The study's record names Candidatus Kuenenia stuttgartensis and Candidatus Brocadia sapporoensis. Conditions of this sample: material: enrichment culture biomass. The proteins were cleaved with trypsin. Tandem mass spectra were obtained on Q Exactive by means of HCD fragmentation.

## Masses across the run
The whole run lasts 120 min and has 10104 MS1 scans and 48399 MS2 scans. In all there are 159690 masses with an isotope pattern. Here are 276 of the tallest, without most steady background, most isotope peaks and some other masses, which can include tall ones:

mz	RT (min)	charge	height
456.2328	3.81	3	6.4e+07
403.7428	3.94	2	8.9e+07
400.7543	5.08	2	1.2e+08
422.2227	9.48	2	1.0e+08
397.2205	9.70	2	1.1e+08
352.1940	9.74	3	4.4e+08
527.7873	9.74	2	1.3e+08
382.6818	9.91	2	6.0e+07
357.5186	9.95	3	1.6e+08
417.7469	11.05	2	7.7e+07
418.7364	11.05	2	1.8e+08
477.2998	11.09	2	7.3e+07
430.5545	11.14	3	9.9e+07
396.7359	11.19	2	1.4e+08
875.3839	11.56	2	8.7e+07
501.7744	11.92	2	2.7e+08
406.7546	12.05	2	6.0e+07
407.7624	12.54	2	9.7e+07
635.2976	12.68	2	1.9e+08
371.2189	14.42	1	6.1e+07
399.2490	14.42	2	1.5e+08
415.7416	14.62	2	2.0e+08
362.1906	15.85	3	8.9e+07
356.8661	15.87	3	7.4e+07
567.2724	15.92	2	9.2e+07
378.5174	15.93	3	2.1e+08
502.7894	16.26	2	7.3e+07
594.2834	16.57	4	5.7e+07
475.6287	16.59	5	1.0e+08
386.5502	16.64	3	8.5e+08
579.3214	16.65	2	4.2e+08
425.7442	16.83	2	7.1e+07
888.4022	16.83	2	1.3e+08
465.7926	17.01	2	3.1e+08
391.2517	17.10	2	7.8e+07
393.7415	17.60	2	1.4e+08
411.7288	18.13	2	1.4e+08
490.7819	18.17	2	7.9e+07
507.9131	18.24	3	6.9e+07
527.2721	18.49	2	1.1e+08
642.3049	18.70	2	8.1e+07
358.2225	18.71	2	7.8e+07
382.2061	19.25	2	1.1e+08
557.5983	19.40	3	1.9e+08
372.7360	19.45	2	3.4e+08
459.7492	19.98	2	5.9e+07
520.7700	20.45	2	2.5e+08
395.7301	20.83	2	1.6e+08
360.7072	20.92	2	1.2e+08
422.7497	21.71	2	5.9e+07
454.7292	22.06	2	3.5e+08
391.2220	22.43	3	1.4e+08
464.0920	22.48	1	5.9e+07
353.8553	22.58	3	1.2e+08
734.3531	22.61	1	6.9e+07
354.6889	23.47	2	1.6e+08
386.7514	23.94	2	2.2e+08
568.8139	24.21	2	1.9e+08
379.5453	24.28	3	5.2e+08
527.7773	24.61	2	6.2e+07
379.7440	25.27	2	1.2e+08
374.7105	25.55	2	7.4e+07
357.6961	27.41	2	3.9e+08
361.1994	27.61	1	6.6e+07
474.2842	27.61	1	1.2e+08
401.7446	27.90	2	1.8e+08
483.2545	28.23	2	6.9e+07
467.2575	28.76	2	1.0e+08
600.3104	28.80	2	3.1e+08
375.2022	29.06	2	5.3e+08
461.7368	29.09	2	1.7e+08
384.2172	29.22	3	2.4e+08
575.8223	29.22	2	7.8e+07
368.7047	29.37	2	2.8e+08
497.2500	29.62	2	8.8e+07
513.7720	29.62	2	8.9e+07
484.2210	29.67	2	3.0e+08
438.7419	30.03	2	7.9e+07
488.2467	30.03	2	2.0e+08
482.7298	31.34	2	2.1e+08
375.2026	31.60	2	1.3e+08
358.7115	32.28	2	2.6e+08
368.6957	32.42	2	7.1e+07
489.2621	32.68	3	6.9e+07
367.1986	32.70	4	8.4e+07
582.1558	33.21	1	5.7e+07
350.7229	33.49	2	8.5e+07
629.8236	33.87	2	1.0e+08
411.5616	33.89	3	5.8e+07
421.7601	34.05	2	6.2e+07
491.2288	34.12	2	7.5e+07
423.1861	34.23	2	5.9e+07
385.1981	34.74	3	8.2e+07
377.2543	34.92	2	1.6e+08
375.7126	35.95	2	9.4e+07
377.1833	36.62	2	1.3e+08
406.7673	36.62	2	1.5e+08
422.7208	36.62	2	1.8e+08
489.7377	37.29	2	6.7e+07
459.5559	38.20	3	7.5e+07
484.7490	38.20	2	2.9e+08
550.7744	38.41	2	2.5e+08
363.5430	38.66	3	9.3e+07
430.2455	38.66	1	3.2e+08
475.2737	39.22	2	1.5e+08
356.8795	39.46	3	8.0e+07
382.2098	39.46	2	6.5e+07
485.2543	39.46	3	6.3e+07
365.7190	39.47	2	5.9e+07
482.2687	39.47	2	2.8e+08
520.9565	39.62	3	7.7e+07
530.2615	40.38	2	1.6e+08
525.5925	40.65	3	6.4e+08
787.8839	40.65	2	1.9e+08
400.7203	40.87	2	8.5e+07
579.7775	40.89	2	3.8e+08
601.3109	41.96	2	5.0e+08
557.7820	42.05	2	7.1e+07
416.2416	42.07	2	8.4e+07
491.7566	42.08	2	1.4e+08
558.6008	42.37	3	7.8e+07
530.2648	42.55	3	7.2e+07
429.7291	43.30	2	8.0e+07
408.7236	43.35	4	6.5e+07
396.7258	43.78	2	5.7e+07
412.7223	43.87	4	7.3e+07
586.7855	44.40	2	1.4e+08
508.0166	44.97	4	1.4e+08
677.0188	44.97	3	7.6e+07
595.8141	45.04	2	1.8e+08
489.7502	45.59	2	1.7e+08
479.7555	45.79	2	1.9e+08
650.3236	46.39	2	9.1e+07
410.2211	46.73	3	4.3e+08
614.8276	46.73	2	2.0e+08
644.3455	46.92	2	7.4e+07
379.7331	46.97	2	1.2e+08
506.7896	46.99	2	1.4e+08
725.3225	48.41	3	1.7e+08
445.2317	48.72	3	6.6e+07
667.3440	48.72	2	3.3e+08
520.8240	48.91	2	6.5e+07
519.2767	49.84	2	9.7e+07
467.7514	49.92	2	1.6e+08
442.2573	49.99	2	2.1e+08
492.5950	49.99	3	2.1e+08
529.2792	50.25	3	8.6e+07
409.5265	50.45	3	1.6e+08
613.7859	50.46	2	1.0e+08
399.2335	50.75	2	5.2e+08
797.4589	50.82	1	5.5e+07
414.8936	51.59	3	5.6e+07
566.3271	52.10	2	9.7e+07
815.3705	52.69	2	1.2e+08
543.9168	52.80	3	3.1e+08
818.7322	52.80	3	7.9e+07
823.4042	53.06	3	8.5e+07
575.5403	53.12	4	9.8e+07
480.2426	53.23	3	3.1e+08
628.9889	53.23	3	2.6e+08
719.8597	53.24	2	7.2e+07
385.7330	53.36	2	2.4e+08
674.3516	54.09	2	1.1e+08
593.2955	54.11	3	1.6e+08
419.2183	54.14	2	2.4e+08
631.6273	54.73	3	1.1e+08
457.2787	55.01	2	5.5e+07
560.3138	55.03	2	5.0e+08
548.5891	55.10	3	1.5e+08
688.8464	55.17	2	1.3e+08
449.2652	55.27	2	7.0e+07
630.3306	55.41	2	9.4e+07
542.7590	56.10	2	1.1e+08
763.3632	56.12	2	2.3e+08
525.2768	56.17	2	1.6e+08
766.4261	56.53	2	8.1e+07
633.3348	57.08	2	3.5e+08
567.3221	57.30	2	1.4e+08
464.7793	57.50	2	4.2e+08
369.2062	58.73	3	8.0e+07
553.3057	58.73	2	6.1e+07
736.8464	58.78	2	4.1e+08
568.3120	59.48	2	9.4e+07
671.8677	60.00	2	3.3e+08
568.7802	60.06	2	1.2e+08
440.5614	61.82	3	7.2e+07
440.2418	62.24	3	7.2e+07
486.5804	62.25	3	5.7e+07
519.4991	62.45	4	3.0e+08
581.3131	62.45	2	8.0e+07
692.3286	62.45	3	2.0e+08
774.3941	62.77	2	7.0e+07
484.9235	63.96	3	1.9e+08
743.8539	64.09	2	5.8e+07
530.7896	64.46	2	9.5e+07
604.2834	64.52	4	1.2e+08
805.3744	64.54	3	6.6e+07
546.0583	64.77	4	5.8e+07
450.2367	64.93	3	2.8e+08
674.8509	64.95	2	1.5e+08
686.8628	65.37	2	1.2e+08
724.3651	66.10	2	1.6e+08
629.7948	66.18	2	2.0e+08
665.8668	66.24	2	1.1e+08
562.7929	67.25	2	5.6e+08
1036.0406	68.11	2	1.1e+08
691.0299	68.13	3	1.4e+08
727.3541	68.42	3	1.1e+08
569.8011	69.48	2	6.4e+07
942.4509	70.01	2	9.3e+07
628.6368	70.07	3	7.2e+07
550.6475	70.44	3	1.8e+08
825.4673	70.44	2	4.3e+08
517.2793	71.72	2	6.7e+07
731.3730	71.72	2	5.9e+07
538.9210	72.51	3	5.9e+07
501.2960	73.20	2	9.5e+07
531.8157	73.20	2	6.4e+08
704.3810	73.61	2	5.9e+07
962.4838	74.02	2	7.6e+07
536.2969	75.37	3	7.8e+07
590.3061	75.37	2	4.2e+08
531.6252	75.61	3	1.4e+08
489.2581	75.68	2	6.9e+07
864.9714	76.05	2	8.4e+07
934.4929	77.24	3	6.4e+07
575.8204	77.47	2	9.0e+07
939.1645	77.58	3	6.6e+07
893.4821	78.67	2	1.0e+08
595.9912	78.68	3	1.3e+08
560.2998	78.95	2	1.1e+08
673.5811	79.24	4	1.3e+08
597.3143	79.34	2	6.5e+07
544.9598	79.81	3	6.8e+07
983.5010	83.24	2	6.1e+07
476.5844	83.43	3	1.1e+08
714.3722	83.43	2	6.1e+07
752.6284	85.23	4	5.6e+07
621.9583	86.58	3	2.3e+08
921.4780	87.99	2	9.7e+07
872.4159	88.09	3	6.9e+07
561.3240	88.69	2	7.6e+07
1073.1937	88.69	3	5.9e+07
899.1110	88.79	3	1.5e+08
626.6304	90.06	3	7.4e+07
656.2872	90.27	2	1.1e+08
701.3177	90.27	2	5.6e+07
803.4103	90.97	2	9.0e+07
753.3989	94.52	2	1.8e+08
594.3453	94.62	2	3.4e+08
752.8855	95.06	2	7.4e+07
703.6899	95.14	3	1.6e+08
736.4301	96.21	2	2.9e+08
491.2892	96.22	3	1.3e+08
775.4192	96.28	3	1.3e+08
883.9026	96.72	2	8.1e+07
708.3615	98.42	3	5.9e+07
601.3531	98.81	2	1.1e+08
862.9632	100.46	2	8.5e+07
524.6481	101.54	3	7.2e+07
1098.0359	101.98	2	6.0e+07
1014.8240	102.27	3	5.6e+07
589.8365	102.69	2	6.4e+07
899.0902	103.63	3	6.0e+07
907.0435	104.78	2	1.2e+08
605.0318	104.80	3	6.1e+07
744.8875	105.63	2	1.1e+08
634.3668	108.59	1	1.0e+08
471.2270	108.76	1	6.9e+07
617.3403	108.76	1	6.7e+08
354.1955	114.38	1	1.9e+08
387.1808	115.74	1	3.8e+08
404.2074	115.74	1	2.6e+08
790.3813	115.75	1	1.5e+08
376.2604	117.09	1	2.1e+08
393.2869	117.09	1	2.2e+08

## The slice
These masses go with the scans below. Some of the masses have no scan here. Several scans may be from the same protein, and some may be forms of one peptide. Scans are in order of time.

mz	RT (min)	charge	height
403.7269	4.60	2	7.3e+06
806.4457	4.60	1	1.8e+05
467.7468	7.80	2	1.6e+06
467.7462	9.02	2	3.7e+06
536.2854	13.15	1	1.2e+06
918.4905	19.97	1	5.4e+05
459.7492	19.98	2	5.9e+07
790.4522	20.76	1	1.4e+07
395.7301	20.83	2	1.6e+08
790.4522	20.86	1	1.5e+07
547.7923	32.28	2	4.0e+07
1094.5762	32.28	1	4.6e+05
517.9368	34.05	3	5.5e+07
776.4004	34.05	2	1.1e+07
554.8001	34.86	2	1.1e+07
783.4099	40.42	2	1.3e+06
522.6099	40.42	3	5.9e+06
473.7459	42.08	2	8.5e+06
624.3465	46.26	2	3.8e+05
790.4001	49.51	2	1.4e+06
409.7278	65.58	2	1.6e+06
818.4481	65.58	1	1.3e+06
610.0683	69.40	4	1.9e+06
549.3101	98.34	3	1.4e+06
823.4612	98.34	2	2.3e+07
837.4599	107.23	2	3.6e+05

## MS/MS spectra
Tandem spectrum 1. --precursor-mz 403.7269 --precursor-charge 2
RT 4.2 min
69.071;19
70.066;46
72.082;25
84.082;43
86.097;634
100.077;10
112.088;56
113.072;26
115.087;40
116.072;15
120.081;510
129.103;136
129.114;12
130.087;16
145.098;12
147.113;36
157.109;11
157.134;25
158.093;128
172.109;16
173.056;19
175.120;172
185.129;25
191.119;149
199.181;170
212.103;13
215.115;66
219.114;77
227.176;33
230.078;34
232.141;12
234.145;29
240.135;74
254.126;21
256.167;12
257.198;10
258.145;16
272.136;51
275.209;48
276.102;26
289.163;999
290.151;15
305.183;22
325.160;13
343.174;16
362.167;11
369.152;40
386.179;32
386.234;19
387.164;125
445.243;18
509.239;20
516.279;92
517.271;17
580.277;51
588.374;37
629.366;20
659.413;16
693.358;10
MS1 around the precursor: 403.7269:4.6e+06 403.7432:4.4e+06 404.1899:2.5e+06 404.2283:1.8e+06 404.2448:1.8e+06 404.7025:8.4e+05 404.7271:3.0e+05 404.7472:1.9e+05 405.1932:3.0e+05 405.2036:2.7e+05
Matched peaks: y1 +K = 147.11, y2 +S = 234.15, y3 +A = 305.18, y5 +GM(+15.99) = 509.24, y6 +A = 580.28, y7 +L = 693.36, b2 +IL = 227.18, y1-H2O = 129.10, y1-NH3 = 130.09, y5-CH4SO = 445.24, y6-CH4SO = 516.28, y7-CH4SO = 629.37, a2 = 199.18, int. AGM(+15.99) = 276.10, imm. K-NH3 = 84.08, imm. L/I = 86.10
Ranking: {"ILAGM(+15.99)ASK": 0.99}
Protein: Nitrite oxidoreductase subunit A (narG, Q1PZD8, Kuenenia stuttgartiensis)

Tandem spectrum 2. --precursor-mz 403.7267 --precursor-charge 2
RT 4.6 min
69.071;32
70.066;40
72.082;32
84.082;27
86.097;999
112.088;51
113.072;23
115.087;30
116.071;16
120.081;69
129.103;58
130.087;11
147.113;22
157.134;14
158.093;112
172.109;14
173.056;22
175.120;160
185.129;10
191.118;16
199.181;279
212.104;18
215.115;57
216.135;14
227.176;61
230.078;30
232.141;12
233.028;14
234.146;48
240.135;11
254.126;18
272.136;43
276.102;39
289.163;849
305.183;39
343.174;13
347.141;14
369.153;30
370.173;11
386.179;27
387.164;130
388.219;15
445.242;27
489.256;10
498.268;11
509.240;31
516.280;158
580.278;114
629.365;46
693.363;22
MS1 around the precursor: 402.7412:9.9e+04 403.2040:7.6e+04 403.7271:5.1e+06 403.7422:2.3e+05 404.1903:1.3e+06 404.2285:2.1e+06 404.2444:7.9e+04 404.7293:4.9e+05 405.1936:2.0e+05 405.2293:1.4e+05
Same precursor as scan 1 and at about the same time. Recurring here: scan 1's b2, y1, y2, y3, y5, y6 and y7.
Matched peaks: y1 +K = 147.11, y2 +S = 234.15, y3 +A = 305.18, y5 +GM(+15.99) = 509.24, y6 +A = 580.28, y7 +L = 693.36, b2 +IL = 227.18, y1-H2O = 129.10, y1-NH3 = 130.09, y2-H2O = 216.14, y4-CH4SO = 388.22, y5-CH4SO = 445.24, y6-CH4SO = 516.28, y7-CH4SO = 629.37, a2 = 199.18, int. LA-CO = 157.13, int. LA = 185.13, int. AGM(+15.99) = 276.10, int. AGM(+15.99)A = 347.14, imm. K-NH3 = 84.08, imm. L/I = 86.10
Ranking: {"ILAGM(+15.99)ASK": 0.99}
Protein: Nitrite oxidoreductase subunit A (narG, Q1PZD8, Kuenenia stuttgartiensis)

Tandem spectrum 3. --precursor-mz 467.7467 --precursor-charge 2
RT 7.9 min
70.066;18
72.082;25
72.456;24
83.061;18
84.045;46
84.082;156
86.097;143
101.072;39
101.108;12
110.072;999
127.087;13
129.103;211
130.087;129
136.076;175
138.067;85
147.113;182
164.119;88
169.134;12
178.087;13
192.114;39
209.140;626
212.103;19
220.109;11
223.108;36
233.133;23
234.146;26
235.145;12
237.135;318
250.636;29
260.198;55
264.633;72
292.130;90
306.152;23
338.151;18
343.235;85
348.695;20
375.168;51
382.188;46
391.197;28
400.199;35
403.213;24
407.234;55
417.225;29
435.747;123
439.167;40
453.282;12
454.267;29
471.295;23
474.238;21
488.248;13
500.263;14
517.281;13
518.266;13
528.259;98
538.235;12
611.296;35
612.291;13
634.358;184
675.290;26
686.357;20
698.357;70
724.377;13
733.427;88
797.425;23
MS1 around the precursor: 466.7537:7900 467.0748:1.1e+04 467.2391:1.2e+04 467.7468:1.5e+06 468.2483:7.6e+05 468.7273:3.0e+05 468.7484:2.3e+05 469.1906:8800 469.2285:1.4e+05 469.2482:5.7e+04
Matched peaks: y1 +K = 147.11, y2 +L = 260.20, y3 +M(+15.99) = 407.23, y5 +YQ = 698.36, y6 +V = 797.43, b2 +HV = 237.14, b3 +Y = 400.20, b4 +Q = 528.26, b4^2 = 264.63, b5 +M(+15.99) = 675.29, b5^2 = 338.15, y1-H2O = 129.10, y1-NH3 = 130.09, y3-CH4SO = 343.24, y4-CH4SO = 471.30, y4-H2O = 517.28, y4-NH3 = 518.27, y5-CH4SO = 634.36, y6-CH4SO = 733.43, b3-H2O = 382.19, b5-CH4SO = 611.30, b6-CH4SO = 724.38, a2 = 209.14, a4 = 500.26, precursor-CH4SO^2 = 435.75, int. YQ = 292.13, int. VYQ = 391.20, int. YQM(+15.99) = 439.17, int. VYQM(+15.99) = 538.24, imm. V = 72.08, imm. Q-NH3 = 84.05, imm. K-NH3 = 84.08, imm. L/I = 86.10, imm. Q = 101.07, imm. K = 101.11, imm. H = 110.07, imm. Y = 136.08
Ranking: {"HVYQM(+15.99)LK": 0.99}
Protein: Nitrite oxidoreductase subunit A (narG, Q1PZD8, Kuenenia stuttgartiensis)

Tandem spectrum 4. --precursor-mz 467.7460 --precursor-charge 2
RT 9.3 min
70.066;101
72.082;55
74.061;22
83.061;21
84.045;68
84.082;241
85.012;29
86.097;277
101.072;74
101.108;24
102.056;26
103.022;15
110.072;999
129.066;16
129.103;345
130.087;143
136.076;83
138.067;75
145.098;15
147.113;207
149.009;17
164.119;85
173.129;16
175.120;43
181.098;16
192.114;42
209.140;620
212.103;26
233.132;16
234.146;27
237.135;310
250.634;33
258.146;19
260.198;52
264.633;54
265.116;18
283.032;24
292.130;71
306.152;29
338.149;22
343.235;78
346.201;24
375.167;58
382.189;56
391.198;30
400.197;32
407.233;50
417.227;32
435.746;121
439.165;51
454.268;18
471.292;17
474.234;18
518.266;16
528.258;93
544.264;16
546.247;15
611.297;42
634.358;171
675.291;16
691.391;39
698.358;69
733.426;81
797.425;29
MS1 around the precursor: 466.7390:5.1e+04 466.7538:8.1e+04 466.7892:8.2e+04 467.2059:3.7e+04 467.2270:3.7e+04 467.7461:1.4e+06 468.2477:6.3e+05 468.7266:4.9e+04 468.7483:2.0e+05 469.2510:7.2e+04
The same precursor as scan 3. Recurring here: that scan's b4^2, b5, b5^2, y1, y2, y3, y5 and y6.
Matched peaks: y1 +K = 147.11, y2 +L = 260.20, y3 +M(+15.99) = 407.23, y5 +YQ = 698.36, y6 +V = 797.43, b2 +HV = 237.14, b3 +Y = 400.20, b4 +Q = 528.26, b4^2 = 264.63, b5 +M(+15.99) = 675.29, b5^2 = 338.15, y1-H2O = 129.10, y1-NH3 = 130.09, y3-CH4SO = 343.24, y4-CH4SO = 471.29, y4-NH3 = 518.27, y5-CH4SO = 634.36, y6-CH4SO = 733.43, b3-H2O = 382.19, b5-CH4SO = 611.30, a2 = 209.14, precursor-CH4SO^2 = 435.75, int. YQ = 292.13, int. VYQ = 391.20, int. YQM(+15.99) = 439.17, imm. V = 72.08, imm. Q-NH3 = 84.05, imm. K-NH3 = 84.08, imm. L/I = 86.10, imm. Q = 101.07, imm. K = 101.11, imm. H = 110.07, imm. Y = 136.08
Ranking: {"HVYQM(+15.99)LK": 0.99}
Protein: Nitrite oxidoreductase subunit A (narG, Q1PZD8, Kuenenia stuttgartiensis)

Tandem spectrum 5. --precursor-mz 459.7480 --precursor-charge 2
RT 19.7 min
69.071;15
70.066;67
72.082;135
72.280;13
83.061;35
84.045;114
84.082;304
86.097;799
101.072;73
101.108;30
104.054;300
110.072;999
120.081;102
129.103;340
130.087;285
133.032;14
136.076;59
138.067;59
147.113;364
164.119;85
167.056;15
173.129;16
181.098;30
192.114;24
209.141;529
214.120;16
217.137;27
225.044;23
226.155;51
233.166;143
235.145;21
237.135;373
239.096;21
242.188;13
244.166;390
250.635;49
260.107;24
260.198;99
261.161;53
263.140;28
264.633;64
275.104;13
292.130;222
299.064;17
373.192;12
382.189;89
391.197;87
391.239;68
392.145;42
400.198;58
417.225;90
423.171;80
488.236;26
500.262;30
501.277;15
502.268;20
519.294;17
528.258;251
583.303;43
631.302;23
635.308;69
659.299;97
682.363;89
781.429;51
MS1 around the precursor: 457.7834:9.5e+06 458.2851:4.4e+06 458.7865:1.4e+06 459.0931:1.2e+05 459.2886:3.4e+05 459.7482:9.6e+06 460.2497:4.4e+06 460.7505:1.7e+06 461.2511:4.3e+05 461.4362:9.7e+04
Against scan 4, the neutral mass is about 16.00 Da lighter. Recurring here: that scan's b2, b3, b4, b4^2, y1 and y2. Moved by the same mass: scan 4's b5 to 659.30, y3 to 391.24, y5 to 682.36, y6 to 781.43.
Matched peaks: y1 +K = 147.11, y2 +L = 260.20, y3 +M = 391.24, y4 +Q = 519.29, y5 +Y = 682.36, y6 +V = 781.43, b2 +HV = 237.14, b3 +Y = 400.20, b4 +Q = 528.26, b4^2 = 264.63, b5 +M = 659.30, y1-H2O = 129.10, y1-NH3 = 130.09, y2-H2O = 242.19, y4-NH3 = 502.27, b3-H2O = 382.19, a2 = 209.14, a4 = 500.26, a5 = 631.30, int. VY-CO = 235.15, int. QM = 260.11, int. VY = 263.14, int. YQ = 292.13, int. QML = 373.19, int. VYQ = 391.20, int. YQM = 423.17, imm. V = 72.08, imm. Q-NH3 = 84.05, imm. K-NH3 = 84.08, imm. L/I = 86.10, imm. Q = 101.07, imm. K = 101.11, imm. M = 104.05, imm. H = 110.07, imm. Y = 136.08
Ranking: {"HVYQMLK": 0.99}
Protein: Nitrite oxidoreductase subunit A (narG, Q1PZD8, Kuenenia stuttgartiensis)

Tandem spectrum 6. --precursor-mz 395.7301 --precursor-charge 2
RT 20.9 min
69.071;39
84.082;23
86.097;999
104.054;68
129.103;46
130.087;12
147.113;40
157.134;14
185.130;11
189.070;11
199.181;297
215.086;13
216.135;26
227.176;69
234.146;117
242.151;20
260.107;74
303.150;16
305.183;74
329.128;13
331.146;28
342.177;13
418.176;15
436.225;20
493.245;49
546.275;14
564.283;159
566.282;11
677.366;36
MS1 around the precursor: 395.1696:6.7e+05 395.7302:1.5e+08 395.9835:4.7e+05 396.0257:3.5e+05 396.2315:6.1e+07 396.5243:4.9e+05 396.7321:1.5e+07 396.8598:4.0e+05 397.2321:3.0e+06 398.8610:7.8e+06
Relative to scan 2, this peptide measures about 15.99 Da lighter. Shared peaks include scan 2's b2, y1, y2 and y3. Shifted by that mass: that scan's y5 to 493.25, y6 to 564.28, y7 to 677.37.
Matched peaks: y1 +K = 147.11, y2 +S = 234.15, y3 +A = 305.18, y4 +M = 436.23, y5 +G = 493.25, y6 +A = 564.28, y7 +L = 677.37, b2 +IL = 227.18, y1-H2O = 129.10, y1-NH3 = 130.09, y2-H2O = 216.14, y6-H2O = 546.28, a2 = 199.18, int. LA-CO = 157.13, int. LA = 185.13, int. GM = 189.07, int. LAG = 242.15, int. AGM = 260.11, int. AGMA = 331.15, imm. K-NH3 = 84.08, imm. L/I = 86.10, imm. M = 104.05
Ranking: {"ILAGMASK": 0.99}
Protein: Nitrite oxidoreductase subunit A (narG, Q1PZD8, Kuenenia stuttgartiensis)

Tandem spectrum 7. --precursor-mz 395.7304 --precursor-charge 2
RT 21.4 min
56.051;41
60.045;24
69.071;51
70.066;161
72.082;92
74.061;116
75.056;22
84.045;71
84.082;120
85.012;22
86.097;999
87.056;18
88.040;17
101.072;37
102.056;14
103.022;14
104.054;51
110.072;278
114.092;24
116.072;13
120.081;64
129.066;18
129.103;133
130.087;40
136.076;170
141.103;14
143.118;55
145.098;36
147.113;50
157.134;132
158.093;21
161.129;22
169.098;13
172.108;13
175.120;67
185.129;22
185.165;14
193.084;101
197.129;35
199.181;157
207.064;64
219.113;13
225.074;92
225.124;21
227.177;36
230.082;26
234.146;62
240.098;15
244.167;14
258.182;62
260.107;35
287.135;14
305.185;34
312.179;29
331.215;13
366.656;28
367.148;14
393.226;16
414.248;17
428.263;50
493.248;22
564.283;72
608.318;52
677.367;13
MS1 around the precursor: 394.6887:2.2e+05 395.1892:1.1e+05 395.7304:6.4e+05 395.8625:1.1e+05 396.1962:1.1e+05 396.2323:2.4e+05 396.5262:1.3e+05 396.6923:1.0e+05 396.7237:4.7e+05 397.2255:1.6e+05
The same precursor as scan 6. The peaks in common include scan 6's b2, y1, y2, y3, y5, y6 and y7.
Matched peaks: y1 +K = 147.11, y2 +S = 234.15, y3 +A = 305.19, y5 +GM = 493.25, y6 +A = 564.28, y7 +L = 677.37, b2 +IL = 227.18, y1-H2O = 129.10, y1-NH3 = 130.09, a2 = 199.18, int. AGM = 260.11, imm. S = 60.05, imm. K-NH3 = 84.08, imm. L/I = 86.10, imm. M = 104.05
Ranking: {"ILAGMASK": 0.99}
Protein: Nitrite oxidoreductase subunit A (narG, Q1PZD8, Kuenenia stuttgartiensis)

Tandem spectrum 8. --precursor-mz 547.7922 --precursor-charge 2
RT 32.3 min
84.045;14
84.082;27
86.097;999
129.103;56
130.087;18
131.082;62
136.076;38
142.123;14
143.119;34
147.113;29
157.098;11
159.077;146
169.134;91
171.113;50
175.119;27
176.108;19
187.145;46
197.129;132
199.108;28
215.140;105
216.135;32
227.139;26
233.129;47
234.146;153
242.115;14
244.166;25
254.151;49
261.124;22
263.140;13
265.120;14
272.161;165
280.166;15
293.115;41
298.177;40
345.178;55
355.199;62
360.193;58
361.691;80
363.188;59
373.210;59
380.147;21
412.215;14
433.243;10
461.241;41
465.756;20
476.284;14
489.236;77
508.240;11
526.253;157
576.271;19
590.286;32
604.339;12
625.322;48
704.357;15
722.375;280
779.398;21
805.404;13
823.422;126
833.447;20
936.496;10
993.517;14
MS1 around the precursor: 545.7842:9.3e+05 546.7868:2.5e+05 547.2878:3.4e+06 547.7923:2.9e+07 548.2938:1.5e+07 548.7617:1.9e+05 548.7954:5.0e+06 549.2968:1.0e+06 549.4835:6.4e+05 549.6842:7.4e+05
Matched peaks: y1 +K = 147.11, y2 +S = 234.15, y3 +E = 363.19, y4 +Y = 526.25, y5 +V = 625.32, y6 +P = 722.38, y6^2 = 361.69, y7 +T = 823.42, y7^2 = 412.22, b2 +TG = 159.08, b3 +I = 272.16, b4 +T = 373.21, y1-H2O = 129.10, y1-NH3 = 130.09, y2-H2O = 216.14, y3-H2O = 345.18, y4-H2O = 508.24, y6-H2O = 704.36, b3-H2O = 254.15, b4-H2O = 355.20, a2 = 131.08, a3 = 244.17, int. GI-CO = 143.12, int. PV-CO = 169.13, int. GI = 171.11, int. IT-CO = 187.15, int. PV = 197.13, int. TP = 199.11, int. IT = 215.14, int. VY = 263.14, int. YE-CO = 265.12, int. TPV-H2O = 280.17, int. YE = 293.12, int. TPV = 298.18, int. PVY = 360.19, int. YES = 380.15, int. TPVY = 461.24, int. PVYE = 489.24, int. PVYES = 576.27, imm. E-H2O = 84.05, imm. K-NH3 = 84.08, imm. L/I = 86.10, imm. Y = 136.08
Ranking: {"TGITPVYESK": 0.99}
Protein: Nitrite oxidoreductase subunit A (narG, Q1PZD8, Kuenenia stuttgartiensis)

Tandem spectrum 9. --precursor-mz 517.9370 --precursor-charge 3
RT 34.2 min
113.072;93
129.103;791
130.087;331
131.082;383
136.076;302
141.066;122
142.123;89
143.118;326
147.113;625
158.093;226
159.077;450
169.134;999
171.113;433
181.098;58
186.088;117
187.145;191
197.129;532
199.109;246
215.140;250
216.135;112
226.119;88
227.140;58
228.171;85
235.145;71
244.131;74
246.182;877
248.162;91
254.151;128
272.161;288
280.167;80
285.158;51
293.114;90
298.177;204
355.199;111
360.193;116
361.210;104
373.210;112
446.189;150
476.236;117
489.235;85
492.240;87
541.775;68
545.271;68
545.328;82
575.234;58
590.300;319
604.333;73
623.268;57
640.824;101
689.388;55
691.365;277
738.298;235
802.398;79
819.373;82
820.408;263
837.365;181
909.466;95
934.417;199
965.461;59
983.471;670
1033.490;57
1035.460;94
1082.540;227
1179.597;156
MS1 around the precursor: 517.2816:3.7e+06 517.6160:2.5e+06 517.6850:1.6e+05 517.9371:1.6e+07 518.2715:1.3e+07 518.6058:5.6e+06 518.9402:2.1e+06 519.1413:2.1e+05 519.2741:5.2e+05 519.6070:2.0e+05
Relative to scan 8, this peptide measures about 457.22 Da heavier. Shared peaks include that scan's b2, b3, b4 and y1. Shifted by that mass: that scan's y2 to 691.37 (y6 here), y3 to 820.41 (y7 here), y4 to 983.47 (y8 here), y5 to 1082.54 (y9 here), y6 to 1179.60 (y10 here).
Matched peaks: y1 +K = 147.11, y2 +V = 246.18, y3 +D = 361.21, y4 +D = 476.24, y5 +K = 604.33, y6 +S = 691.37, y7 +E = 820.41, y8 +Y = 983.47, y8^2 = 492.24, y9 +V = 1082.54, y9^2 = 541.78, y10 +P = 1179.60, y10^2 = 590.30, y11^2 +T = 640.82, b2 +TG = 159.08, b3 +I = 272.16, b4 +T = 373.21, y1-H2O = 129.10, y1-NH3 = 130.09, y2-H2O = 228.17, y7-H2O = 802.40, y8-H2O = 965.46, b2-H2O = 141.07, b3-H2O = 254.15, b4-H2O = 355.20, a2 = 131.08, int. GI-CO = 143.12, int. PV-CO = 169.13, int. GI = 171.11, int. TP-H2O = 181.10, int. IT-CO = 187.15, int. PV = 197.13, int. TP = 199.11, int. IT = 215.14, int. SK = 216.14, int. KD = 244.13, int. TPV-H2O = 280.17, int. YE = 293.11, int. TPV = 298.18, int. PVY = 360.19, int. SKDD = 446.19, int. PVYE = 489.24, imm. Y = 136.08
Ranking: {"TGITPVYESKDDVK": 0.99}
Protein: Nitrite oxidoreductase subunit A (narG, Q1PZD8, Kuenenia stuttgartiensis)

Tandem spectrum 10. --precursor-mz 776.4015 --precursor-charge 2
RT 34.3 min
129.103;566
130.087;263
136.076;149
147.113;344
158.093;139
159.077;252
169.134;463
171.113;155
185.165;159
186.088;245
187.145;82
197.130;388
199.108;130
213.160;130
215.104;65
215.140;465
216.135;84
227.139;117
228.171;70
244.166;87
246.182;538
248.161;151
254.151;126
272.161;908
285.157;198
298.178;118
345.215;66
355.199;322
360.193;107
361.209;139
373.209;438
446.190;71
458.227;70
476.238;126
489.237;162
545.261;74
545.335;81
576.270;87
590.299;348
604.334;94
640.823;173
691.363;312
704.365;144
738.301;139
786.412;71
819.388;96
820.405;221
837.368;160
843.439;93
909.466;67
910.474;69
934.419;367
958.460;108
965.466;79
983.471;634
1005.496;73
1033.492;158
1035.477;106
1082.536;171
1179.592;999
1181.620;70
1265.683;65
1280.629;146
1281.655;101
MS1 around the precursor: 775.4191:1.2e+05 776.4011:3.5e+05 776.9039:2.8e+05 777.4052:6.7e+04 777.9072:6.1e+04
The same neutral mass as scan 9, at another charge and at about the same time. The peaks in common include scan 9's y5, y6, y7, y8, y9, y10, y10^2 and y11^2.
Matched peaks: y1 +K = 147.11, y2 +V = 246.18, y3 +D = 361.21, y4 +D = 476.24, y5 +K = 604.33, y6 +S = 691.36, y7 +E = 820.41, y8 +Y = 983.47, y9 +V = 1082.54, y10 +P = 1179.59, y10^2 = 590.30, y11 +T = 1280.63, y11^2 = 640.82, b2 +TG = 159.08, b3 +I = 272.16, b4 +T = 373.21, y1-H2O = 129.10, y1-NH3 = 130.09, y2-H2O = 228.17, y4-H2O = 458.23, y8-H2O = 965.47, b3-H2O = 254.15, b4-H2O = 355.20, a3 = 244.17, a4 = 345.22, int. PV-CO = 169.13, int. GI = 171.11, int. IT-CO = 187.15, int. PV = 197.13, int. TP = 199.11, int. DV = 215.10, int. IT = 215.14, int. SK = 216.14, int. TPV = 298.18, int. PVY = 360.19, int. SKDD = 446.19, int. PVYE = 489.24, int. PVYES = 576.27, int. PVYESK = 704.37, imm. Y = 136.08
Ranking: {"TGITPVYESKDDVK": 0.99}
Protein: Nitrite oxidoreductase subunit A (narG, Q1PZD8, Kuenenia stuttgartiensis)

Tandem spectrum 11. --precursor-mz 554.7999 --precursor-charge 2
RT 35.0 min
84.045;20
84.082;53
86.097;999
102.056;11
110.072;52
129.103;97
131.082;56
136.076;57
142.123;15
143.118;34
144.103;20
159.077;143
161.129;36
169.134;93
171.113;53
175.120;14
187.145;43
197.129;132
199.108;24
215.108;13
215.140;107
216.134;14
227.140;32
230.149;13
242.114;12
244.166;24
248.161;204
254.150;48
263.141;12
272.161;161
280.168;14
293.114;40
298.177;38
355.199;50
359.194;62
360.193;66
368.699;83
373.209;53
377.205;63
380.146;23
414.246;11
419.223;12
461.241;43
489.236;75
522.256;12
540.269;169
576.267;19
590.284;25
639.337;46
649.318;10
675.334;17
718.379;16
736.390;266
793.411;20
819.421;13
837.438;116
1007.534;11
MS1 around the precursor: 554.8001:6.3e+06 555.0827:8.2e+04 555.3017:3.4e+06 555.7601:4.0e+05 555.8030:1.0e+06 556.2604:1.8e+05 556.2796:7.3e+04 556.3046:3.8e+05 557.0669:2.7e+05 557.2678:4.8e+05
Matched peaks: none made
Ranking: no peptide assigned

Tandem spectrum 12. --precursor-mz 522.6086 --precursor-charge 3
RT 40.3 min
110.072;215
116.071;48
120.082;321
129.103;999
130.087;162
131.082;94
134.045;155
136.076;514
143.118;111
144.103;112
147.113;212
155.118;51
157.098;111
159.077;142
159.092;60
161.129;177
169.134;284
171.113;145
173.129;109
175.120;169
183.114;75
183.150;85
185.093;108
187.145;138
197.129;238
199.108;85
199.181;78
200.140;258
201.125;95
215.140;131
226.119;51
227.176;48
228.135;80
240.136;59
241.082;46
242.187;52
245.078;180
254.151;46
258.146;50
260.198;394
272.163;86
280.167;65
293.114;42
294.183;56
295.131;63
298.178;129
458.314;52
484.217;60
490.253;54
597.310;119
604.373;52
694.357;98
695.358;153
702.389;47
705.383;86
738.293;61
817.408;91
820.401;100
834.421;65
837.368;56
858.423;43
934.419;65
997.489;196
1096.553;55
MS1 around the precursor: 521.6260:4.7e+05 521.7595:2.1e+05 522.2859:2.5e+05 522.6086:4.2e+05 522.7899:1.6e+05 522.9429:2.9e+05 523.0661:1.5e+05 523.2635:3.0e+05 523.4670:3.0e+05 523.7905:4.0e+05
Matched peaks: none made
Ranking: unassigned

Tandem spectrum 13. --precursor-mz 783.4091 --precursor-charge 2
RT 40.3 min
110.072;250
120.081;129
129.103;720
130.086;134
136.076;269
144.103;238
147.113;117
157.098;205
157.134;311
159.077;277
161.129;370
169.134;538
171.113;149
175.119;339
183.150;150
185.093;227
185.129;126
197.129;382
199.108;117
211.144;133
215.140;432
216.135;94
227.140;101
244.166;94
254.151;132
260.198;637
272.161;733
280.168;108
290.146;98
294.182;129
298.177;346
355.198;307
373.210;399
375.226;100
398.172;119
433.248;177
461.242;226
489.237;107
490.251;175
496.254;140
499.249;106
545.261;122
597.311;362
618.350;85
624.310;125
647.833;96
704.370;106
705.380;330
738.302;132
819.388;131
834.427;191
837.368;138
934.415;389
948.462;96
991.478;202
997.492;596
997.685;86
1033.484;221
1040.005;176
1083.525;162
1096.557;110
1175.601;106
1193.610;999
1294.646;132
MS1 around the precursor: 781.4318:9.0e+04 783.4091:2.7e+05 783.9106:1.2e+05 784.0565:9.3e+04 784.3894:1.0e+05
Matched peaks: none made
Ranking: unassigned

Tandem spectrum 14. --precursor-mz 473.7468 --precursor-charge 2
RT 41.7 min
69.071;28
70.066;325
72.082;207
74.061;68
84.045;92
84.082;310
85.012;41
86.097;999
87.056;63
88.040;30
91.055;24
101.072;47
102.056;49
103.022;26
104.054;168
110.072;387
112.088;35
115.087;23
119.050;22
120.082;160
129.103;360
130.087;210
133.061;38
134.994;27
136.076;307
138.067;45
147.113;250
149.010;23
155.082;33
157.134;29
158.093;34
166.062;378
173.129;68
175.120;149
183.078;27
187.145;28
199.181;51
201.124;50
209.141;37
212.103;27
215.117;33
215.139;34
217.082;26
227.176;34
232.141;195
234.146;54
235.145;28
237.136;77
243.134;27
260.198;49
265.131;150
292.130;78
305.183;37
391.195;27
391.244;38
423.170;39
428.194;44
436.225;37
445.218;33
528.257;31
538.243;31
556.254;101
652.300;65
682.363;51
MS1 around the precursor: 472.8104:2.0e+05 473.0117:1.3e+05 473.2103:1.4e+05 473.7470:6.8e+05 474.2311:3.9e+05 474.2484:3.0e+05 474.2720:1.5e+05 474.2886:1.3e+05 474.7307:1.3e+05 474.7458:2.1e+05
Compared with scan 5, this peptide measures about 28.00 Da heavier. Recurring here: that scan's y1, y2, y3 and y5. Shifted by that mass: scan 5's b2 to 265.13, b3 to 428.19, b4 to 556.25.
Matched peaks: y1 +K = 147.11, y2 +L = 260.20, y3 +M = 391.24, y5 +YQ = 682.36, b1 +(+27.99)-H = 166.06, b2 +V = 265.13, b3 +Y = 428.19, b4 +Q = 556.25, y1-H2O = 129.10, y1-NH3 = 130.09, b4-H2O = 538.24, a1 = 138.07, a2 = 237.14, a4 = 528.26, int. YQ = 292.13, int. YQM = 423.17, imm. V = 72.08, imm. Q-NH3 = 84.05, imm. K-NH3 = 84.08, imm. L/I = 86.10, imm. Q = 101.07, imm. M = 104.05, imm. H = 110.07, imm. Y = 136.08
Ranking: {"(+27.99)-HVYQMLK": 0.90}
Protein: Nitrite oxidoreductase subunit A (narG, Q1PZD8, Kuenenia stuttgartiensis)

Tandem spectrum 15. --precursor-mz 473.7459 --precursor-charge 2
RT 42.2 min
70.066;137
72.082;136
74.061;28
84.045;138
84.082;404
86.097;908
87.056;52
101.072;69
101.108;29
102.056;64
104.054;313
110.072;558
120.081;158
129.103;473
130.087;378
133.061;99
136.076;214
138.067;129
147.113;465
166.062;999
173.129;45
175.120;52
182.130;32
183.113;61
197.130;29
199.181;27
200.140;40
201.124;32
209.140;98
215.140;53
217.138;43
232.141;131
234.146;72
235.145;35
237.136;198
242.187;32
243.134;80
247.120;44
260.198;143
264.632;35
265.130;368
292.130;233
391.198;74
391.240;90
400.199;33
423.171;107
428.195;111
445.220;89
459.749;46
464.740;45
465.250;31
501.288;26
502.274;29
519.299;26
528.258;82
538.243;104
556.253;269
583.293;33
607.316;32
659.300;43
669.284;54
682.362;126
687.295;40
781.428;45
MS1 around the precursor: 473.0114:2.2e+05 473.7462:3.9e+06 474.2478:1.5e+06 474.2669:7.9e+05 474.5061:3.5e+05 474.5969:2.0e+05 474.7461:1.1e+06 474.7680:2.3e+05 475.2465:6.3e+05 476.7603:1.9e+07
Same precursor as scan 14 and at about the same time. Recurring here: that scan's b1, b2, b3, b4, y1, y2, y3 and y5.
Matched peaks: y1 +K = 147.11, y2 +L = 260.20, y3 +M = 391.24, y4 +Q = 519.30, y5 +Y = 682.36, y6 +V = 781.43, b1 +(+27.99)-H = 166.06, b2 +V = 265.13, b3 +Y = 428.20, b4 +Q = 556.25, b5 +M = 687.30, y1-H2O = 129.10, y1-NH3 = 130.09, y2-H2O = 242.19, y4-H2O = 501.29, y4-NH3 = 502.27, b2-H2O = 247.12, b4-H2O = 538.24, b5-H2O = 669.28, a1 = 138.07, a2 = 237.14, a3 = 400.20, a4 = 528.26, a5 = 659.30, precursor-H2O^2 = 464.74, int. YQ = 292.13, int. VYQ = 391.20, int. YQM = 423.17, imm. V = 72.08, imm. Q-NH3 = 84.05, imm. K-NH3 = 84.08, imm. L/I = 86.10, imm. Q = 101.07, imm. K = 101.11, imm. M = 104.05, imm. H = 110.07, imm. Y = 136.08
Ranking: {"(+27.99)-HVYQMLK": 0.90}
Protein: Nitrite oxidoreductase subunit A (narG, Q1PZD8, Kuenenia stuttgartiensis)

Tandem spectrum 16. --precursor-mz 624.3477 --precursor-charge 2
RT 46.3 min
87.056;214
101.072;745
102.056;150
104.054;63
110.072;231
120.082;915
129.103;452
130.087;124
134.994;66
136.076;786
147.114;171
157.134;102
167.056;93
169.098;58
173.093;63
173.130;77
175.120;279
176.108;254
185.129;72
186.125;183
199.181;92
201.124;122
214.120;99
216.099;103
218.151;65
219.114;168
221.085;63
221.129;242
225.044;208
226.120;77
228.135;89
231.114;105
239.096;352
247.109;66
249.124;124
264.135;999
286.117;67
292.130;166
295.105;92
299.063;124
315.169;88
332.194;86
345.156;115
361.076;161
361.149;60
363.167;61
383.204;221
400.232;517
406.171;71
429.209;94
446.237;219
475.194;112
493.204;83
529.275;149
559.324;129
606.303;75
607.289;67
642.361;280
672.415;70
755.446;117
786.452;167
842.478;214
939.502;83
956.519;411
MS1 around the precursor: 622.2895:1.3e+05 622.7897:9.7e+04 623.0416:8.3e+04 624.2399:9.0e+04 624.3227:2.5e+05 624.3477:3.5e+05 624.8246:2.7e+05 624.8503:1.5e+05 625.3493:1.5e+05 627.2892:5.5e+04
Matched peaks: y1 +K = 147.11, y2 +A = 218.15, y3 +N = 332.19, y4 +N = 446.24, y5 +I = 559.32, y6 +L = 672.42, y7 +N = 786.45, b2 +FT = 249.12, b3 +N = 363.17, y1-H2O = 129.10, y1-NH3 = 130.09, y2-NH3 = 201.12, y3-NH3 = 315.17, y4-NH3 = 429.21, b2-H2O = 231.11, b3-H2O = 345.16, a2 = 221.13, imm. N = 87.06, imm. F = 120.08
Ranking: {"FTNVNLINNAK": 0.99}
Protein: Nitrite oxidoreductase subunit A (narG, Q1PZD8, Kuenenia stuttgartiensis)

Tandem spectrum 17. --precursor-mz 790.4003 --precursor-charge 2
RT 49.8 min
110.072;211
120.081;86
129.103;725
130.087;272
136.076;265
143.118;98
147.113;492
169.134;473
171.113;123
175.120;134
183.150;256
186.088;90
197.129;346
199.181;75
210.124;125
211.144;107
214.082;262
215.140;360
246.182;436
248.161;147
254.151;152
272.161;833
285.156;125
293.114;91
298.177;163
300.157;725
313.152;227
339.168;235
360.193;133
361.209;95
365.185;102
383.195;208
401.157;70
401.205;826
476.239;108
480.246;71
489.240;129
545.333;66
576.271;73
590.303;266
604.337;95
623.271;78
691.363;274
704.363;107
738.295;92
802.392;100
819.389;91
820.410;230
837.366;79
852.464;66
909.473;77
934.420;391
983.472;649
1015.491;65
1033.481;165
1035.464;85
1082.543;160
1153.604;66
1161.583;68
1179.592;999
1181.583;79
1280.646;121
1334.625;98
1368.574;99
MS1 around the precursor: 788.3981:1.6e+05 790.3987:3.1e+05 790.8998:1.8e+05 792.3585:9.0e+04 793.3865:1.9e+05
Compared with scan 9, this peptide measures about 28.00 Da heavier. The peaks in common include scan 9's y4, y5, y6, y7, y8, y9, y10 and y10^2. Shifted by that mass: scan 9's b3 to 300.16, b4 to 401.21.
Matched peaks: y1 +K = 147.11, y2 +V = 246.18, y3 +D = 361.21, y4 +D = 476.24, y5 +K = 604.34, y6 +S = 691.36, y7 +E = 820.41, y8 +Y = 983.47, y9 +V = 1082.54, y10 +P = 1179.59, y10^2 = 590.30, y11 +T = 1280.65, b3 +(+27.99)-TGI = 300.16, b4 +T = 401.21, b12 = 1334.63, y1-H2O = 129.10, y1-NH3 = 130.09, y7-H2O = 802.39, y10-H2O = 1161.58, b4-H2O = 383.20, b5-H2O = 480.25, a3 = 272.16, int. GI-CO = 143.12, int. PV-CO = 169.13, int. GI = 171.11, int. PV = 197.13, int. IT = 215.14, int. YE = 293.11, int. TPV = 298.18, int. PVY = 360.19, int. PVYE = 489.24, int. PVYES = 576.27, int. PVYESK = 704.36, imm. Y = 136.08
Ranking: {"(+27.99)-TGITPVYESKDDVK": 0.85}
Protein: Nitrite oxidoreductase subunit A (narG, Q1PZD8, Kuenenia stuttgartiensis)

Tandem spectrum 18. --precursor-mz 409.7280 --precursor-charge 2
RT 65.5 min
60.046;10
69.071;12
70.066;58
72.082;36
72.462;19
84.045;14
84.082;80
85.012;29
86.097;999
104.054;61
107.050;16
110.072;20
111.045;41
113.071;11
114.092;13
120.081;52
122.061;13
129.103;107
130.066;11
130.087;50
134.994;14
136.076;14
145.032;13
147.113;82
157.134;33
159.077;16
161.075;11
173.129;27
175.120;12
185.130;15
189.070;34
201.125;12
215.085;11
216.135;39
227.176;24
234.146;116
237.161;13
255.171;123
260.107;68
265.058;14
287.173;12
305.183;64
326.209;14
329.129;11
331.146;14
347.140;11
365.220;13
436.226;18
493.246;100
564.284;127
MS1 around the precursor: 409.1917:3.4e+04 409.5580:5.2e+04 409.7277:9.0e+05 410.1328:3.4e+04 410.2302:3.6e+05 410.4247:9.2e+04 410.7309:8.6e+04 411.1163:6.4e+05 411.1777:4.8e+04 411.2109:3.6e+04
Relative to scan 7, the neutral mass is about 28.00 Da heavier. Shared peaks include that scan's y1, y2, y3, y5 and y6. Moved by the same mass: that scan's b2 to 255.17.
Matched peaks: y1 +K = 147.11, y2 +S = 234.15, y3 +A = 305.18, y4 +M = 436.23, y5 +G = 493.25, y6 +A = 564.28, b2 +(+27.99)-IL = 255.17, b3 +A = 326.21, y1-H2O = 129.10, y1-NH3 = 130.09, y2-H2O = 216.14, y3-H2O = 287.17, b2-H2O = 237.16, b4-H2O = 365.22, a1 = 114.09, a2 = 227.18, int. LA-CO = 157.13, int. AS = 159.08, int. GM-CO = 161.08, int. LA = 185.13, int. GM = 189.07, int. AGM = 260.11, int. AGMA = 331.15, int. GMAS = 347.14, imm. S = 60.05, imm. K-NH3 = 84.08, imm. L/I = 86.10, imm. M = 104.05
Ranking: {"(+27.99)-ILAGMASK": 0.85}
Protein: Nitrite oxidoreductase subunit A (narG, Q1PZD8, Kuenenia stuttgartiensis)

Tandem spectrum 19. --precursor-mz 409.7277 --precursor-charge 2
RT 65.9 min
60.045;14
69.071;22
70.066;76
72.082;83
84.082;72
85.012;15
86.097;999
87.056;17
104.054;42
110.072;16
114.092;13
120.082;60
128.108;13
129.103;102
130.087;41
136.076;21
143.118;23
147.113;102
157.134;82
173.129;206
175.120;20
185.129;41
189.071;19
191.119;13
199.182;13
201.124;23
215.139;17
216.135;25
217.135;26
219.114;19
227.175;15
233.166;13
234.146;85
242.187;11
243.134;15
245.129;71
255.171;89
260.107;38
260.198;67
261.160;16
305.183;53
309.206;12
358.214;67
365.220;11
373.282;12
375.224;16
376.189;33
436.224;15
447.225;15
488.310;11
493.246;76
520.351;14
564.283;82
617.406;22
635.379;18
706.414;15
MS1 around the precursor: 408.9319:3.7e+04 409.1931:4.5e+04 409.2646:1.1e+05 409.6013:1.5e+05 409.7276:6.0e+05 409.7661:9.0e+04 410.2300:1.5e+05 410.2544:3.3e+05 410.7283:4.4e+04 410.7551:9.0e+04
Same precursor as scan 18 and at about the same time. Shared peaks include that scan's b2, y1, y2, y3, y4, y5 and y6.
Matched peaks: y1 +K = 147.11, y2 +S = 234.15, y3 +A = 305.18, y4 +M = 436.22, y5 +G = 493.25, y6 +A = 564.28, b2 +(+27.99)-IL = 255.17, y1-H2O = 129.10, y1-NH3 = 130.09, y2-H2O = 216.14, b4-H2O = 365.22, a1 = 114.09, a2 = 227.18, int. LA-CO = 157.13, int. LA = 185.13, int. GM = 189.07, int. AGM = 260.11, imm. S = 60.05, imm. K-NH3 = 84.08, imm. L/I = 86.10, imm. M = 104.05
Ranking: {"(+27.99)-ILAGMASK": 0.85}
Protein: Nitrite oxidoreductase subunit A (narG, Q1PZD8, Kuenenia stuttgartiensis)

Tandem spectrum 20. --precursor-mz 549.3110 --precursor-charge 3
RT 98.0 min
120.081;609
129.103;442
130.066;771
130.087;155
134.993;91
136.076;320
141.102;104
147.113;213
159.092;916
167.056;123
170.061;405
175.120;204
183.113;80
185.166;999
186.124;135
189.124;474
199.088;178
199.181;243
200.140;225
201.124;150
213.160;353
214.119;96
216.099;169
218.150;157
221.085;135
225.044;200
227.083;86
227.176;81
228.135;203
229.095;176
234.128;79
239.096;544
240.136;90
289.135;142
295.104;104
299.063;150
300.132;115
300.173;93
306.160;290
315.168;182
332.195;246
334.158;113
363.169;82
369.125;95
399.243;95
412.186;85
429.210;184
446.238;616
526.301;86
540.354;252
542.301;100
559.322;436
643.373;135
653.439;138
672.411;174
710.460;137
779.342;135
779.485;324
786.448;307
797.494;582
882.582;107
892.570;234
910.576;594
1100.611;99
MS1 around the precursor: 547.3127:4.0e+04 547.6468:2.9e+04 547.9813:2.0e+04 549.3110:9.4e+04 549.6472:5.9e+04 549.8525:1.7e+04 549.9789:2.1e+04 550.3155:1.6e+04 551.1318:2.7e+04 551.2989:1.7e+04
Against scan 16, this peptide measures about 398.23 Da heavier. Shared peaks include that scan's y1, y2, y3, y4, y5, y6 and y7.
Matched peaks: y1 +K = 147.11, y2 +A = 218.15, y3 +N = 332.20, y4 +N = 446.24, y5 +I = 559.32, y6 +L = 672.41, y7 +N = 786.45, y10 +TNV = 1100.61, b2 +VL = 213.16, b3 +W = 399.24, y1-H2O = 129.10, y1-NH3 = 130.09, y2-H2O = 200.14, y2-NH3 = 201.12, y3-NH3 = 315.17, y4-NH3 = 429.21, y5-NH3 = 542.30, a2 = 185.17, int. NNA = 300.13, int. FTN = 363.17, imm. F = 120.08, imm. W = 159.09
Ranking: {"VLWFTNVNLINNAK": 0.99}
Protein: Nitrite oxidoreductase subunit A (narG, Q1PZD8, Kuenenia stuttgartiensis)

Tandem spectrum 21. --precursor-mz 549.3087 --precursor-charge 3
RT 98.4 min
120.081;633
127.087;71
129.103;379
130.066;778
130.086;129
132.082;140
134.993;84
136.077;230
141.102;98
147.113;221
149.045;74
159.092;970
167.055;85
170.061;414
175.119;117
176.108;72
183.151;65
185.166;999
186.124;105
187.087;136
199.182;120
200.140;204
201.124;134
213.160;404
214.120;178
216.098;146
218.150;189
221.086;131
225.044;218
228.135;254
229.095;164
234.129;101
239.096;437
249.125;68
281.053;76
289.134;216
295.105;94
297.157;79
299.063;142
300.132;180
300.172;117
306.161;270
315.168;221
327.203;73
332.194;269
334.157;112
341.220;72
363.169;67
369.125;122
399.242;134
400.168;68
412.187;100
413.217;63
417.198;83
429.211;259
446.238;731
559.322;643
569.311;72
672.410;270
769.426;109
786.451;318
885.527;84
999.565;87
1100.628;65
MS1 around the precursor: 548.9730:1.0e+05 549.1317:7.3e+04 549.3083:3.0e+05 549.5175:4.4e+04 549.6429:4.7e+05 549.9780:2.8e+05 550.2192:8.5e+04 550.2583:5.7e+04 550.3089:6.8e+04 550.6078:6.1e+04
Same precursor as scan 20 and at about the same time. The peaks in common include that scan's b3, y1, y2, y3, y4, y5, y6 and y7.
Matched peaks: y1 +K = 147.11, y2 +A = 218.15, y3 +N = 332.19, y4 +N = 446.24, y5 +I = 559.32, y6 +L = 672.41, y7 +N = 786.45, y8 +V = 885.53, y9 +N = 999.57, b2 +VL = 213.16, b3 +W = 399.24, y1-H2O = 129.10, y1-NH3 = 130.09, y2-H2O = 200.14, y2-NH3 = 201.12, y3-NH3 = 315.17, y4-NH3 = 429.21, y7-NH3 = 769.43, a2 = 185.17, int. NV-CO = 186.12, int. NV = 214.12, int. TN = 216.10, int. NL = 228.14, int. NN = 229.10, int. FT = 249.13, int. NNA = 300.13, int. LW = 300.17, int. WF-CO = 306.16, int. VNL = 327.20, int. WF = 334.16, int. NLI = 341.22, int. FTN = 363.17, int. INNA = 413.22, imm. F = 120.08, imm. W = 159.09
Ranking: {"VLWFTNVNLINNAK": 0.99}
Protein: Nitrite oxidoreductase subunit A (narG, Q1PZD8, Kuenenia stuttgartiensis)

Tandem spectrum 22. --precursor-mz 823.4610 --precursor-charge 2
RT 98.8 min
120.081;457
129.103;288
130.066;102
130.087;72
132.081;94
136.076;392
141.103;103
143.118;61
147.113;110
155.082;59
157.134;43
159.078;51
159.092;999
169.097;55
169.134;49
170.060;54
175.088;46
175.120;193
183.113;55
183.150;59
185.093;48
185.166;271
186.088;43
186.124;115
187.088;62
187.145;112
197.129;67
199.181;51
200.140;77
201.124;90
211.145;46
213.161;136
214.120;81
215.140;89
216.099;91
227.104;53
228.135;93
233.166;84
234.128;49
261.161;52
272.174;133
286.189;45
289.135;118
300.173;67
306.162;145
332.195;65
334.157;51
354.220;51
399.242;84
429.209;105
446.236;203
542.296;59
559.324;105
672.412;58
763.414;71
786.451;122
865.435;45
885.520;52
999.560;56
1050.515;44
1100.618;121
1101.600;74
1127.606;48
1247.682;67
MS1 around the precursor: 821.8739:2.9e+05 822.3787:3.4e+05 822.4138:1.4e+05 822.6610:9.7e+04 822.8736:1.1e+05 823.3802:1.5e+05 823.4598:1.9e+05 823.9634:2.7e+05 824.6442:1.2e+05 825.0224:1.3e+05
Same neutral mass as scan 21, at another charge and at about the same time. The peaks in common include that scan's y1, y3, y4, y5, y6, y7, y8 and y9.
Matched peaks: y1 +K = 147.11, y3 +NA = 332.20, y4 +N = 446.24, y5 +I = 559.32, y6 +L = 672.41, y7 +N = 786.45, y8 +V = 885.52, y9 +N = 999.56, y10 +T = 1100.62, y11 +F = 1247.68, b2 +VL = 213.16, b3 +W = 399.24, y1-H2O = 129.10, y1-NH3 = 130.09, y2-H2O = 200.14, y2-NH3 = 201.12, y4-NH3 = 429.21, y5-NH3 = 542.30, a2 = 185.17, int. NA = 186.09, int. NV-CO = 186.12, int. NV = 214.12, int. TN = 216.10, int. NL = 228.14, int. LW = 300.17, int. WF-CO = 306.16, int. WF = 334.16, imm. F = 120.08, imm. W = 159.09
Ranking: {"VLWFTNVNLINNAK": 0.99}
Protein: Nitrite oxidoreductase subunit A (narG, Q1PZD8, Kuenenia stuttgartiensis)

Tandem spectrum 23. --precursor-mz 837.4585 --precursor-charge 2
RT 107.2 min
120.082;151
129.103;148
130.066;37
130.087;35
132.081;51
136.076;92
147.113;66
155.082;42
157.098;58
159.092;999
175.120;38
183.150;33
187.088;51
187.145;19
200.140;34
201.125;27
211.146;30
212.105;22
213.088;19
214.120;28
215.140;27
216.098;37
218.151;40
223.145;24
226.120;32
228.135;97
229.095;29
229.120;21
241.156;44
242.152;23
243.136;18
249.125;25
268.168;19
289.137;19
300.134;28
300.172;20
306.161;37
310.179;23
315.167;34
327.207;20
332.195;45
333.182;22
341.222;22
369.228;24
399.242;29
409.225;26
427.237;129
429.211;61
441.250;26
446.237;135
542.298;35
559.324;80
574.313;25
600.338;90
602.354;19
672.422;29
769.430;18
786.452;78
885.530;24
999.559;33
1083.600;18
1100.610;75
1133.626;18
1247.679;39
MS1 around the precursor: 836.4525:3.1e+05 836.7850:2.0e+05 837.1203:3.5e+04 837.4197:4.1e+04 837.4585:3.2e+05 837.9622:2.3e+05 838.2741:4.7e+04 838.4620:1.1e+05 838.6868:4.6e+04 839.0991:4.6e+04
Relative to scan 20, this peptide measures about 27.99 Da heavier. Shared peaks include scan 20's y1, y2, y3, y4, y5, y7 and y10. Shifted by that mass: that scan's b2 to 241.16, b3 to 427.24.
Matched peaks: y1 +K = 147.11, y2 +A = 218.15, y3 +N = 332.20, y4 +N = 446.24, y5 +I = 559.32, y7 +NL = 786.45, y9 +NV = 999.56, y10 +T = 1100.61, y11 +F = 1247.68, b2 +(+27.99)-VL = 241.16, b3 +W = 427.24, y1-H2O = 129.10, y1-NH3 = 130.09, y2-H2O = 200.14, y2-NH3 = 201.13, y3-NH3 = 315.17, y4-NH3 = 429.21, y5-NH3 = 542.30, y7-NH3 = 769.43, b2-H2O = 223.15, b3-H2O = 409.23, a3 = 399.24, int. NV = 214.12, int. TN = 216.10, int. NL = 228.14, int. NN = 229.10, int. FT = 249.13, int. NNA = 300.13, int. LW = 300.17, int. VNL = 327.21, int. NLI = 341.22, int. NVNL = 441.25, imm. F = 120.08, imm. W = 159.09
Ranking: {"(+27.99)-VLWFTNVNLINNAK": 0.85}
Protein: Nitrite oxidoreductase subunit A (narG, Q1PZD8, Kuenenia stuttgartiensis)

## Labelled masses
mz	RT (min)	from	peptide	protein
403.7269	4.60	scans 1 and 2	ILAGM(+15.99)ASK	narG
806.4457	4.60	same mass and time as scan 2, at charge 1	ILAGM(+15.99)ASK	narG
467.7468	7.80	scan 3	HVYQM(+15.99)LK	narG
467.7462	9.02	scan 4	HVYQM(+15.99)LK	narG
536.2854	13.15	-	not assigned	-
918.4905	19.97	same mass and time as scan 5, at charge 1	HVYQMLK	narG
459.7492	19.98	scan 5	HVYQMLK	narG
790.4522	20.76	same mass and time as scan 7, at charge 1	ILAGMASK	narG
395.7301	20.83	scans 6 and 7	ILAGMASK	narG
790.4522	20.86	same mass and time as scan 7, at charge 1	ILAGMASK	narG
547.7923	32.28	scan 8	TGITPVYESK	narG
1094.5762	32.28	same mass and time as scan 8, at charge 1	TGITPVYESK	narG
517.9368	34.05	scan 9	TGITPVYESKDDVK	narG
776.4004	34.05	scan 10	TGITPVYESKDDVK	narG
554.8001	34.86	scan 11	not assigned	-
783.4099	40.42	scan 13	not assigned	-
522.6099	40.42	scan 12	not assigned	-
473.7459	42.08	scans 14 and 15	(+27.99)-HVYQMLK	narG
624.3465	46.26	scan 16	FTNVNLINNAK	narG
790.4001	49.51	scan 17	(+27.99)-TGITPVYESKDDVK	narG
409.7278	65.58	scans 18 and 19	(+27.99)-ILAGMASK	narG
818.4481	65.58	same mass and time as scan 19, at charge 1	(+27.99)-ILAGMASK	narG
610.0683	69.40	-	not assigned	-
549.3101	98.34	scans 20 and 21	VLWFTNVNLINNAK	narG
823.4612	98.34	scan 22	VLWFTNVNLINNAK	narG
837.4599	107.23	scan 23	(+27.99)-VLWFTNVNLINNAK	narG

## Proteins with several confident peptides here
- Scans 1, 2, 3, 4, 5, 6, 7, 8, 9, 10, 14, 15, 16, 17, 18, 19, 20, 21, 22 and 23: 6 peptides of Nitrite oxidoreductase subunit A (narG, Q1PZD8, Kuenenia stuttgartiensis). These scans cover residues 648-668 and 723-744 of its 1148 residues.